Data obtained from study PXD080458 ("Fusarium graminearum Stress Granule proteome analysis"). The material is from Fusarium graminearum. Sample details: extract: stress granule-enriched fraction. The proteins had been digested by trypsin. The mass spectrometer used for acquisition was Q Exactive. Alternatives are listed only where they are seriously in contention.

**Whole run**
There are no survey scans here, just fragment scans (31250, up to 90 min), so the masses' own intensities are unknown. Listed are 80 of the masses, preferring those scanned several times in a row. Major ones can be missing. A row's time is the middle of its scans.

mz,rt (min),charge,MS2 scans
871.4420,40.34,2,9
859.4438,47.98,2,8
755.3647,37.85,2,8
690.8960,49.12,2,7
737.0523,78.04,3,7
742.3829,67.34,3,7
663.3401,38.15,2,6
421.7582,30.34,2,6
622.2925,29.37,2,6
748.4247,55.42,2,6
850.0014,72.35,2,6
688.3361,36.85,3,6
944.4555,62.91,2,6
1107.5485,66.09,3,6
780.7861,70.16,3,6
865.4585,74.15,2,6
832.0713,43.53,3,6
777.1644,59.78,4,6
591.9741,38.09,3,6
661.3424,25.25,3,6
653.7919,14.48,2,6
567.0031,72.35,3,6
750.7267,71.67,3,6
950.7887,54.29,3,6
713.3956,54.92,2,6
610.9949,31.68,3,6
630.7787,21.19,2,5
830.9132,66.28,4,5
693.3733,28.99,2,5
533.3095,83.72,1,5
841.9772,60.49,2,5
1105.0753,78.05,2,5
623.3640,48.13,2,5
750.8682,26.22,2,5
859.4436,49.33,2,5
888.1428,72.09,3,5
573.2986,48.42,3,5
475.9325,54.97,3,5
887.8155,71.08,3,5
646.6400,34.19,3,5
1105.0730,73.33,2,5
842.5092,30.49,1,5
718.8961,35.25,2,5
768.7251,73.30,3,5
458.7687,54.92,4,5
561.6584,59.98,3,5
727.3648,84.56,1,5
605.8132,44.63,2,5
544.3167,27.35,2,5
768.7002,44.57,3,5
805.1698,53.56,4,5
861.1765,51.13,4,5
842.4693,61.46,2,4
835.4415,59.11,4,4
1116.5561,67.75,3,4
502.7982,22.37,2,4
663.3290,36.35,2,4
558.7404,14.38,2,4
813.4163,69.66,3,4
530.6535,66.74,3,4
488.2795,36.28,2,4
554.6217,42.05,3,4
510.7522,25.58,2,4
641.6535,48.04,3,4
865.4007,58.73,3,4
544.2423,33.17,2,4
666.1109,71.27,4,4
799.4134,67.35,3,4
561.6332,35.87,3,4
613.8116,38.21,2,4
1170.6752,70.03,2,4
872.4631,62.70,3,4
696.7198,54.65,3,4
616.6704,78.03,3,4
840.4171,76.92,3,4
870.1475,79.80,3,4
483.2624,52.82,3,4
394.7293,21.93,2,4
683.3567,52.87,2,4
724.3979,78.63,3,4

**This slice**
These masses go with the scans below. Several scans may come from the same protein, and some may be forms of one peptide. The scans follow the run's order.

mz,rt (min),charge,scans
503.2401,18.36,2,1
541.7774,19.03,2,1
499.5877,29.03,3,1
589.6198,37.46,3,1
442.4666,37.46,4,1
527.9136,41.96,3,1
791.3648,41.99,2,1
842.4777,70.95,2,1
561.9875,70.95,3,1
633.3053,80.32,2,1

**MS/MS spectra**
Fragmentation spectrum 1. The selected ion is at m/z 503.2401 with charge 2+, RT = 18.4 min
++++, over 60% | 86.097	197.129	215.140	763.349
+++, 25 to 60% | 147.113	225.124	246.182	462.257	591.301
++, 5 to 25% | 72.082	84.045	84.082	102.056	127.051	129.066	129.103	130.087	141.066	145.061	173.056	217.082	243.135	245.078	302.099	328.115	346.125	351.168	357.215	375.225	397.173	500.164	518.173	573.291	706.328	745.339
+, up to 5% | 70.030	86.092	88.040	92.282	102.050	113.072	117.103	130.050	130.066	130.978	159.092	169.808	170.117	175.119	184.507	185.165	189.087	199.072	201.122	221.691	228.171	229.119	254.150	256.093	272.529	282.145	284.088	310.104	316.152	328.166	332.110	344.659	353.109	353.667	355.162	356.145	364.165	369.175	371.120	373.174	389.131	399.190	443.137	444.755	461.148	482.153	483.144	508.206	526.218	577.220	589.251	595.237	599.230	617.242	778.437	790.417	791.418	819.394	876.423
Interpreted peaks: 147.113 [y1 +K], 246.182 [y2 +V], 375.225 [y3 +E], 462.257 [y4 +S], 591.301 [y5 +E], 706.328 [y6 +D], 353.667 [y6^2+], 763.349 [y7 +G], 243.135 [b2 +EL], 129.103 [y1-H2O], 130.087 [y1-NH3], 228.171 [y2-H2O], 357.215 [y3-H2O], 573.291 [y5-H2O], 344.659 [y6-H2O^2+], 745.339 [y7-H2O], 373.174 [y7-H2O^2+], 225.124 [b2-H2O], 282.145 [b3-H2O], 397.173 [b4-H2O], 526.218 [b5-H2O], 102.056 [a1], 215.140 [a2], 145.061 [int(GD-CO)], 173.056 [int(GD)], 189.087 [int(ES-CO)], 199.072 [int(ES-H2O)], 201.122 [int(EV-CO)], 217.082 [int(ES)], 229.119 [int(EV)], 245.078 [int(DE)], 284.088 [int(GDE-H2O)], 302.099 [int(GDE)], 316.152 [int(SEV)], 328.115 [int(ESE-H2O)], 332.110 [int(DES)], 346.125 [int(ESE)], 389.131 [int(GDES)], 72.082 [immonium V], 84.045 [immonium E-H2O], 84.082 [immonium K-NH3], 86.097 [immonium L/I], 88.040 [immonium D]
Proposed sequence: ELGDESEVK, 99%
Protein: Obg-like ATPase 1 (FG02764.1, I1RGA6, Gibberella zeae)

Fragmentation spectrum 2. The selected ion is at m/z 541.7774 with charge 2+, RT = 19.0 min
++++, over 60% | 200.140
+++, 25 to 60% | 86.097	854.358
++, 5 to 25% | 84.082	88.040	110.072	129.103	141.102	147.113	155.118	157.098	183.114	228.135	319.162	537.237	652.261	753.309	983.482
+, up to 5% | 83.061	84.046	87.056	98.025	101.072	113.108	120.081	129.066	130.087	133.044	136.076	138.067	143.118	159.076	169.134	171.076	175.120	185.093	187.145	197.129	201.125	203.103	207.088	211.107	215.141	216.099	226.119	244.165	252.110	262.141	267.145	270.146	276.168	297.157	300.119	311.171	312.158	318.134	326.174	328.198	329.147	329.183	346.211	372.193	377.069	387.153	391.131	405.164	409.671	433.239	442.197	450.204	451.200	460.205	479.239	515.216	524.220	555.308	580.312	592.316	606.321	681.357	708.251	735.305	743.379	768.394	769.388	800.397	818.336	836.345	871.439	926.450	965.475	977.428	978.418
Interpreted peaks: 147.113 [y1 +K], 346.211 [y3 +QA], 433.239 [y4 +S], 580.312 [y5 +F], 681.357 [y6 +T], 768.394 [y7 +S], 926.450 [y9 +AS], 983.482 [y10 +G], 157.098 [b2 +VG], 228.135 [b3 +A], 130.087 [y1-NH3], 201.125 [y2-NH3], 328.198 [y3-H2O], 329.183 [y3-NH3], 965.475 [y10-H2O], 297.157 [b4-H2O], 129.103 [a2], 200.140 [a3], 216.099 [int(GAS)], 84.046 [immonium Q-NH3], 84.082 [immonium K-NH3], 101.072 [immonium Q], 120.081 [immonium F]
Proposed sequence: VGASSTFSQAK, 99%
Protein: CRAL-TRIO domain-containing protein (FUG_LOCUS89237, A0A2H3HQN7, Gibberella zeae)
Looks chimeric with: NITTDSMGDK [z=2] - 262.141 [y2], 319.162 [y3], 450.204 [y4], 537.237 [y5], 652.261 [y6], 753.309 [y7], 854.358 [y8]

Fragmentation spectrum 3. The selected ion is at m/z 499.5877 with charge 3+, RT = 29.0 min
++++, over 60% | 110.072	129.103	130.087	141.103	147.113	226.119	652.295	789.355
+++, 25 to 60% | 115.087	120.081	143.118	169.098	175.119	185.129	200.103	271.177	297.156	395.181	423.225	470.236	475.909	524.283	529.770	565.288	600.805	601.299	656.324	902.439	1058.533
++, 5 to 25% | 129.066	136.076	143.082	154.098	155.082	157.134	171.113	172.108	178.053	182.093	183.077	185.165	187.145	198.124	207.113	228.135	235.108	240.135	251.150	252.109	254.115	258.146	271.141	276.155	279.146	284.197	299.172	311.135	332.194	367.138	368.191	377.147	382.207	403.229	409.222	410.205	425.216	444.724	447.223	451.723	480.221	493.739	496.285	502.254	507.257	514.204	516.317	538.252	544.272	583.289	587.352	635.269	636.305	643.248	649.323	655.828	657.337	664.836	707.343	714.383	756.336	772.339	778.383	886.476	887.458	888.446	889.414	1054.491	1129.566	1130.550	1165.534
Interpreted peaks: 147.113 [y1 +K], 276.155 [y2 +E], 423.225 [y3 +F], 538.252 [y4 +D], 652.295 [y5 +N], 789.355 [y6 +H], 395.181 [y6^2+], 902.439 [y7 +I], 451.723 [y7^2+], 1058.533 [y9 +GV], 529.770 [y9^2+], 1129.566 [y10 +A], 565.288 [y10^2+], 600.805 [y11^2+ +A], 664.836 [y12^2+ +Q], 475.909 [y13^3+ +P], 169.098 [b2 +AP], 297.156 [b3 +Q], 368.191 [b4 +A], 129.103 [y1-H2O], 130.087 [y1-NH3], 258.146 [y2-H2O], 635.269 [y5-NH3], 655.828 [y12-H2O^2+], 656.324 [y12-NH3^2+], 279.146 [b3-H2O], 141.103 [a2], 115.087 [int(AA-CO)], 129.066 [int(AG)], 143.082 [int(AA)], 172.108 [int(QA-CO)], 198.124 [int(PQ-CO)], 200.103 [int(QA)], 226.119 [int(PQ)], 228.135 [int(AGV)], 251.150 [int(IH)], 252.109 [int(HN)], 271.141 [int(QAA)], 299.172 [int(AAGV)], 367.138 [int(HND)], 377.147 [int(NDF)], 425.216 [int(PQAAG)], 480.221 [int(IHND)], 514.204 [int(HNDF)], 524.283 [int(PQAAGV)], 110.072 [immonium H], 120.081 [immonium F]
Proposed sequence: APQAAGVIHNDFEK, 99%
Protein: Obg-like ATPase 1 (FG02764.1, I1RGA6, Gibberella zeae)
Looks chimeric with: LGNQALLDR [z=2] - 171.113 [b2], 175.119 [y1], 403.229 [y3], 516.317 [y4], 587.352 [y5], 886.476 [y8]

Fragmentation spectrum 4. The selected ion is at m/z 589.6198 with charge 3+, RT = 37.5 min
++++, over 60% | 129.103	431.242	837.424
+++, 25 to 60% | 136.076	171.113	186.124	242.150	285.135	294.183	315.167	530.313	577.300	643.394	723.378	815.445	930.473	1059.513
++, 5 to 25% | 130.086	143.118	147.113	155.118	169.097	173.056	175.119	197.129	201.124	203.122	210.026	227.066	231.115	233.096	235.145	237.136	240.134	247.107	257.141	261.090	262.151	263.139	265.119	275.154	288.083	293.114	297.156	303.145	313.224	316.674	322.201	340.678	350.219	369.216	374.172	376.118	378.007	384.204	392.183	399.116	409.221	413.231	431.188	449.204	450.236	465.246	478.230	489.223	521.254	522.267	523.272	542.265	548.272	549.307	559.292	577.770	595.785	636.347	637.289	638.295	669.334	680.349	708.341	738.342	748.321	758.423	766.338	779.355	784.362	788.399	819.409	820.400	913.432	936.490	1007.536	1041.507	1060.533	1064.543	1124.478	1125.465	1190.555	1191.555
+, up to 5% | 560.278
Interpreted peaks: 147.113 [y1 +K], 294.183 [y2 +F], 431.242 [y3 +H], 530.313 [y4 +V], 643.394 [y5 +I], 322.201 [y5^2+], 758.423 [y6 +D], 815.445 [y7 +G], 930.473 [y8 +D], 1059.513 [y9 +E], 1190.555 [y10 +M], 595.785 [y10^2+], 186.124 [b2 +GK], 315.167 [b3 +E], 478.230 [b4 +Y], 577.300 [b5 +V], 708.341 [b6 +M], 129.103 [y1-H2O], 130.086 [y1-NH3], 413.231 [y3-H2O], 1041.507 [y9-H2O], 521.254 [y9-H2O^2+], 169.097 [b2-NH3], 297.156 [b3-H2O], 559.292 [b5-H2O], 560.278 [b5-NH3], 450.236 [a4], 549.307 [a5], 680.349 [a6], 288.083 [int(DGD)], 350.219 [int(IVH)], 374.172 [int(EYV-H2O)], 376.118 [int(MED)], 384.204 [int(VHF)], 392.183 [int(EYV)], 465.246 [int(DIVH)], 136.076 [immonium Y], 1191.555 [y10 isotope]
Proposed sequence: GKEYVMEDGDIVHFK, 99%
Protein: Obg-like ATPase 1 (FG02764.1, I1RGA6, Gibberella zeae)
Looks chimeric with: LGAVNSINFSR [z=2] - 171.113 [b2], 175.119 [y1], 242.150 [b3], 262.151 [y2], 409.221 [y3], 636.347 [y5], 723.378 [y6], 837.424 [y7], 936.490 [y8], 1007.536 [y9]

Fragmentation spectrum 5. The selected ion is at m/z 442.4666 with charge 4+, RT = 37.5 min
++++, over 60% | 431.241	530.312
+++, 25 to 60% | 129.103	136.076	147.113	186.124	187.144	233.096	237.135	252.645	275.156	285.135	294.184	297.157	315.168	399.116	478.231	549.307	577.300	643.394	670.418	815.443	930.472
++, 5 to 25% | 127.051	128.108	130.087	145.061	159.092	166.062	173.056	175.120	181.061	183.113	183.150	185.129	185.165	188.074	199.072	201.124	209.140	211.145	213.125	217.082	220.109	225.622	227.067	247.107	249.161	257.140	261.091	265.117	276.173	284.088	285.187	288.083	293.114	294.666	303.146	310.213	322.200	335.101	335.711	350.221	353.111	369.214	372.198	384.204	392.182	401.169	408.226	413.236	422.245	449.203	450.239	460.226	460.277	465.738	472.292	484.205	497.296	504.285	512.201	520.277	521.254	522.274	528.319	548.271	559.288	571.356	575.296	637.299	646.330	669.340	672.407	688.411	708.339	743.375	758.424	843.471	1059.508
The same neutral mass as scan 4, in a different charge state and at about the same time. Shared peaks include scan 4's y3, y4, y5, y5^2+, y6, y7, y8 and y9.
Interpreted peaks: 147.113 [y1 +K], 294.184 [y2 +F], 431.241 [y3 +H], 530.312 [y4 +V], 643.394 [y5 +I], 322.200 [y5^2+], 758.424 [y6 +D], 815.443 [y7 +G], 408.226 [y7^2+], 930.472 [y8 +D], 465.738 [y8^2+], 1059.508 [y9 +E], 186.124 [b2 +GK], 315.168 [b3 +E], 478.231 [b4 +Y], 577.300 [b5 +V], 708.339 [b6 +M], 129.103 [y1-H2O], 130.087 [y1-NH3], 276.173 [y2-H2O], 521.254 [y9-H2O^2+], 297.157 [b3-H2O], 460.226 [b4-H2O], 559.288 [b5-H2O], 450.239 [a4], 549.307 [a5], 288.083 [int(DGD)], 350.221 [int(IVH)], 384.204 [int(VHF)], 392.182 [int(EYV)], 401.169 [int(DGDI)], 520.277 [int(KEYV)], 136.076 [immonium Y]
Proposed sequence: GKEYVMEDGDIVHFK, 99%
Protein: Obg-like ATPase 1 (FG02764.1, I1RGA6, Gibberella zeae)

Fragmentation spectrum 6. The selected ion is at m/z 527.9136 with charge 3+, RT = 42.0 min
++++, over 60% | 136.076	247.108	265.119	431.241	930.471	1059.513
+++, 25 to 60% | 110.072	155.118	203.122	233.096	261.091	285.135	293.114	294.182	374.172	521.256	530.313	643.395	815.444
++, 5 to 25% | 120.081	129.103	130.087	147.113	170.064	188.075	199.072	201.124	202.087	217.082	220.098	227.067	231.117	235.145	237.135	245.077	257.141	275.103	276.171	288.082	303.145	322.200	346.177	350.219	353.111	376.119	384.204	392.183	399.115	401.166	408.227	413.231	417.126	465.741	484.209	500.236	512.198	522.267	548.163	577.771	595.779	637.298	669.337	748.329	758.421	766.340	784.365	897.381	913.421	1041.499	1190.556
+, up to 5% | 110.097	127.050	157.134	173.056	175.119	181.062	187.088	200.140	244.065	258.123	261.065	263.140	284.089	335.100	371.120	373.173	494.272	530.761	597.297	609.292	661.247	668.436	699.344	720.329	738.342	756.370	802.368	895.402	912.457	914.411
Compared with scan 5, this peptide measures about 185.12 Da lighter. Shared peaks include that scan's y5, y5^2+, y6, y7, y7^2+, y8, y8^2+ and y9. Moved by the same mass: scan 5's b4 to 293.114 (b2 here), b5 to 392.183 (b3 here).
Interpreted peaks: 147.113 [y1 +K], 294.182 [y2 +F], 431.241 [y3 +H], 530.313 [y4 +V], 643.395 [y5 +I], 322.200 [y5^2+], 758.421 [y6 +D], 815.444 [y7 +G], 408.227 [y7^2+], 930.471 [y8 +D], 465.741 [y8^2+], 1059.513 [y9 +E], 1190.556 [y10 +M], 595.779 [y10^2+], 293.114 [b2 +EY], 392.183 [b3 +V], 129.103 [y1-H2O], 130.087 [y1-NH3], 276.171 [y2-H2O], 413.231 [y3-H2O], 912.457 [y8-H2O], 1041.499 [y9-H2O], 521.256 [y9-H2O^2+], 275.103 [b2-H2O], 374.172 [b3-H2O], 265.119 [a2], 173.056 [int(DG)], 203.122 [int(VM-CO)], 217.082 [int(ED-CO)], 227.067 [int(ED-H2O)], 231.117 [int(VM)], 233.096 [int(ME-CO)], 235.145 [int(YV-CO)], 237.135 [int(VH)], 245.077 [int(ED)], 257.141 [int(HF-CO)], 261.091 [int(ME)], 263.140 [int(YV)], 285.135 [int(HF)], 288.082 [int(DGD)], 350.219 [int(IVH)], 376.119 [int(MED)], 384.204 [int(VHF)], 401.166 [int(DGDI)], 417.126 [int(EDGD)], 110.072 [immonium H], 120.081 [immonium F], 136.076 [immonium Y]
Proposed sequence: EYVMEDGDIVHFK, 99%
Protein: Obg-like ATPase 1 (FG02764.1, I1RGA6, Gibberella zeae)

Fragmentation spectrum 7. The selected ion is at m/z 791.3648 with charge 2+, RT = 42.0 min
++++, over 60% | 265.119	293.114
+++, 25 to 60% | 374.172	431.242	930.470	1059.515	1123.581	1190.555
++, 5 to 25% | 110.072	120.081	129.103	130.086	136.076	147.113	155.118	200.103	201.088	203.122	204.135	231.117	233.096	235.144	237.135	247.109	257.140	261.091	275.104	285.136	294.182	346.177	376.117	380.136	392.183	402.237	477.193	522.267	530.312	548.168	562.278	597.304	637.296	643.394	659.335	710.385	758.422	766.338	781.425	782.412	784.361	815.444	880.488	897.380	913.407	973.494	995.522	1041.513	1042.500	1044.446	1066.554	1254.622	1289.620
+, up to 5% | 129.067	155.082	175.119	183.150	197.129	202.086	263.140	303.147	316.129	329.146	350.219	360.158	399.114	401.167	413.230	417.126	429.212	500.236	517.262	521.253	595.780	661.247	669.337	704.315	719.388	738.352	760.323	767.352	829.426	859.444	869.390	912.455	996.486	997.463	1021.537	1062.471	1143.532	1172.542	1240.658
The same neutral mass as scan 6, in a different charge state and at about the same time. Shared peaks include scan 6's y4, y5, y6, y7, y8, y9, y10 and y10^2+.
Interpreted peaks: 147.113 [y1 +K], 294.182 [y2 +F], 431.242 [y3 +H], 530.312 [y4 +V], 643.394 [y5 +I], 758.422 [y6 +D], 815.444 [y7 +G], 930.470 [y8 +D], 1059.515 [y9 +E], 1190.555 [y10 +M], 595.780 [y10^2+], 1289.620 [y11 +V], 293.114 [b2 +EY], 392.183 [b3 +V], 129.103 [y1-H2O], 130.086 [y1-NH3], 413.230 [y3-H2O], 912.455 [y8-H2O], 1041.513 [y9-H2O], 521.253 [y9-H2O^2+], 1172.542 [y10-H2O], 275.104 [b2-H2O], 374.172 [b3-H2O], 265.119 [a2], 203.122 [int(VM-CO)], 231.117 [int(VM)], 233.096 [int(ME-CO)], 235.144 [int(YV-CO)], 237.135 [int(VH)], 257.140 [int(HF-CO)], 261.091 [int(ME)], 263.140 [int(YV)], 285.136 [int(HF)], 350.219 [int(IVH)], 360.158 [int(VME)], 376.117 [int(MED)], 401.167 [int(DGDI)], 417.126 [int(EDGD)], 110.072 [immonium H], 120.081 [immonium F], 136.076 [immonium Y]
Proposed sequence: EYVMEDGDIVHFK, 99%
Protein: Obg-like ATPase 1 (FG02764.1, I1RGA6, Gibberella zeae)

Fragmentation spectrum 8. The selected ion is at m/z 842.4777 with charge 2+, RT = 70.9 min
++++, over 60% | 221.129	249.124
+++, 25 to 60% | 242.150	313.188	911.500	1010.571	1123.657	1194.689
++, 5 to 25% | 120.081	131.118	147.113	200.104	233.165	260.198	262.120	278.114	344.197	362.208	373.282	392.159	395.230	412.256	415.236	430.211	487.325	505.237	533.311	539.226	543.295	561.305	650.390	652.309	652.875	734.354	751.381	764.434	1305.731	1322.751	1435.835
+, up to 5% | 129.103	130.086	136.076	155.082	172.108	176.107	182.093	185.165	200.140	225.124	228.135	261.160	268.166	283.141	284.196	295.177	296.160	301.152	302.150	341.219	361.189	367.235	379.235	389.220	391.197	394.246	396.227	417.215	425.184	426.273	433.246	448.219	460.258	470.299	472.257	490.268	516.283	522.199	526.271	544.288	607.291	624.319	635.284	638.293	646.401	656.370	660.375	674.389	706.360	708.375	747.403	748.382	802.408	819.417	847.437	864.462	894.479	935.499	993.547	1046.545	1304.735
Interpreted peaks: 147.113 [y1 +K], 260.198 [y2 +L], 373.282 [y3 +I], 487.325 [y4 +N], 650.390 [y5 +Y], 764.434 [y6 +N], 911.500 [y7 +F], 1010.571 [y8 +V], 1123.657 [y9 +L], 1194.689 [y10 +A], 1322.751 [y11 +Q], 1435.835 [y12 +I], 249.124 [b2 +TF], 362.208 [b3 +I], 490.268 [b4 +Q], 561.305 [b5 +A], 674.389 [b6 +L], 129.103 [y1-H2O], 130.086 [y1-NH3], 470.299 [y4-NH3], 747.403 [y6-NH3], 894.479 [y7-NH3], 993.547 [y8-NH3], 1305.731 [y11-NH3], 344.197 [b3-H2O], 472.257 [b4-H2O], 543.295 [b5-H2O], 221.129 [a2], 533.311 [a5], 172.108 [int(QA-CO)], 200.104 [int(QA)], 200.140 [int(NI-CO)], 228.135 [int(NI)], 233.165 [int(FI-CO)], 242.150 [int(IQ)], 261.160 [int(FI)], 262.120 [int(FN)], 278.114 [int(NY)], 284.196 [int(ALV)], 313.188 [int(IQA)], 341.219 [int(NIL)], 361.189 [int(VFN)], 389.220 [int(FIQ)], 391.197 [int(YNI)], 392.159 [int(NYN)], 412.256 [int(QALV)], 425.184 [int(FNY)], 426.273 [int(IQAL)], 460.258 [int(FIQA)], 539.226 [int(FNYN)], 120.081 [immonium F], 136.076 [immonium Y]
Proposed sequence: TFIQALVFNYNILK, 99%
Protein: Obg-like ATPase 1 (FG02764.1, I1RGA6, Gibberella zeae)

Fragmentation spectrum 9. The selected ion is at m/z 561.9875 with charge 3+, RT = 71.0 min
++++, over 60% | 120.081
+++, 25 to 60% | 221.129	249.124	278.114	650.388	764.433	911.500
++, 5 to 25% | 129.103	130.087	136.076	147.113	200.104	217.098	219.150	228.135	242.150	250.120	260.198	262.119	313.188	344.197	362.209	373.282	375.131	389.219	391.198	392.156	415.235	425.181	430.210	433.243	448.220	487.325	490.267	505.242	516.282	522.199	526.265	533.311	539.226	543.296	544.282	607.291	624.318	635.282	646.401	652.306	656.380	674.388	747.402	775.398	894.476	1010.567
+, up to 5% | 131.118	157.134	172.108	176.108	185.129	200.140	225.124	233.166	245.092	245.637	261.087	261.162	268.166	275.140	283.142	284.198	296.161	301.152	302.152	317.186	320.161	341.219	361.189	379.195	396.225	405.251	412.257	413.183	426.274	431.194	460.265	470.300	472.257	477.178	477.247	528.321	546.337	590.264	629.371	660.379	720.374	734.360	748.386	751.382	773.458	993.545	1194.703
The same neutral mass as scan 8, in a different charge state and at about the same time. Recurring here: that scan's y1, y2, y3, y4, y5, y6, y7 and y8.
Interpreted peaks: 147.113 [y1 +K], 260.198 [y2 +L], 373.282 [y3 +I], 487.325 [y4 +N], 650.388 [y5 +Y], 764.433 [y6 +N], 911.500 [y7 +F], 1010.567 [y8 +V], 249.124 [b2 +TF], 362.209 [b3 +I], 490.267 [b4 +Q], 674.388 [b6 +AL], 773.458 [b7 +V], 129.103 [y1-H2O], 130.087 [y1-NH3], 470.300 [y4-NH3], 317.186 [y5-NH3^2+], 747.402 [y6-NH3], 894.476 [y7-NH3], 993.545 [y8-NH3], 344.197 [b3-H2O], 472.257 [b4-H2O], 543.296 [b5-H2O], 544.282 [b5-NH3], 656.380 [b6-H2O], 221.129 [a2], 157.134 [int(AL-CO)], 172.108 [int(QA-CO)], 185.129 [int(AL)], 200.104 [int(QA)], 200.140 [int(NI-CO)], 228.135 [int(NI)], 233.166 [int(FI-CO)], 242.150 [int(IQ)], 250.120 [int(NY-CO)], 261.162 [int(FI)], 262.119 [int(FN)], 278.114 [int(NY)], 284.198 [int(ALV)], 313.188 [int(IQA)], 341.219 [int(NIL)], 361.189 [int(VFN)], 389.219 [int(FIQ)], 391.198 [int(YNI)], 392.156 [int(NYN)], 412.257 [int(QALV)], 425.181 [int(FNY)], 426.274 [int(IQAL)], 505.242 [int(NYNI)], 539.226 [int(FNYN)], 120.081 [immonium F], 136.076 [immonium Y]
Proposed sequence: TFIQALVFNYNILK, 99%
Protein: Obg-like ATPase 1 (FG02764.1, I1RGA6, Gibberella zeae)

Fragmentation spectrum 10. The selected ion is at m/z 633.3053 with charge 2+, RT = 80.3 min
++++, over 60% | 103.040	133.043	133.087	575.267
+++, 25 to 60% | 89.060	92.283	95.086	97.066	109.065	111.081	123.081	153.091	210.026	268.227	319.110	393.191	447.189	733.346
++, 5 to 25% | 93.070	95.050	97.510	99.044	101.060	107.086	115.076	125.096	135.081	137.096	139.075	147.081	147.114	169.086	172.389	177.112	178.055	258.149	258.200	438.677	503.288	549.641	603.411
Interpreted peaks: none made
Proposed sequence: unknown

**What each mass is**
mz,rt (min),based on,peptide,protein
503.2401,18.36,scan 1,ELGDESEVK,Obg-like ATPase 1 (I1RGA6)
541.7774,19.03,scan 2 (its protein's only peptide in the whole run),VGASSTFSQAK,CRAL-TRIO domain-containing protein (A0A2H3HQN7) (rests on one peptide)
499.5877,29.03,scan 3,APQAAGVIHNDFEK,Obg-like ATPase 1 (I1RGA6)
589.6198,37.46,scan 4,GKEYVMEDGDIVHFK,Obg-like ATPase 1 (I1RGA6)
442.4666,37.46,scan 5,GKEYVMEDGDIVHFK,Obg-like ATPase 1 (I1RGA6)
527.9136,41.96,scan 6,EYVMEDGDIVHFK,Obg-like ATPase 1 (I1RGA6)
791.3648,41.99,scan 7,EYVMEDGDIVHFK,Obg-like ATPase 1 (I1RGA6)
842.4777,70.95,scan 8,TFIQALVFNYNILK,Obg-like ATPase 1 (I1RGA6)
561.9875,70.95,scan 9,TFIQALVFNYNILK,Obg-like ATPase 1 (I1RGA6)
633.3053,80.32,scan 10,unlabelled,-

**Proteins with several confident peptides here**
- Scans 1, 3, 4, 5, 6, 7, 8 and 9: 5 peptides of Obg-like ATPase 1 (FG02764.1, I1RGA6, Gibberella zeae). These scans cover residues 329-365 and 374-388 of its 394 residues.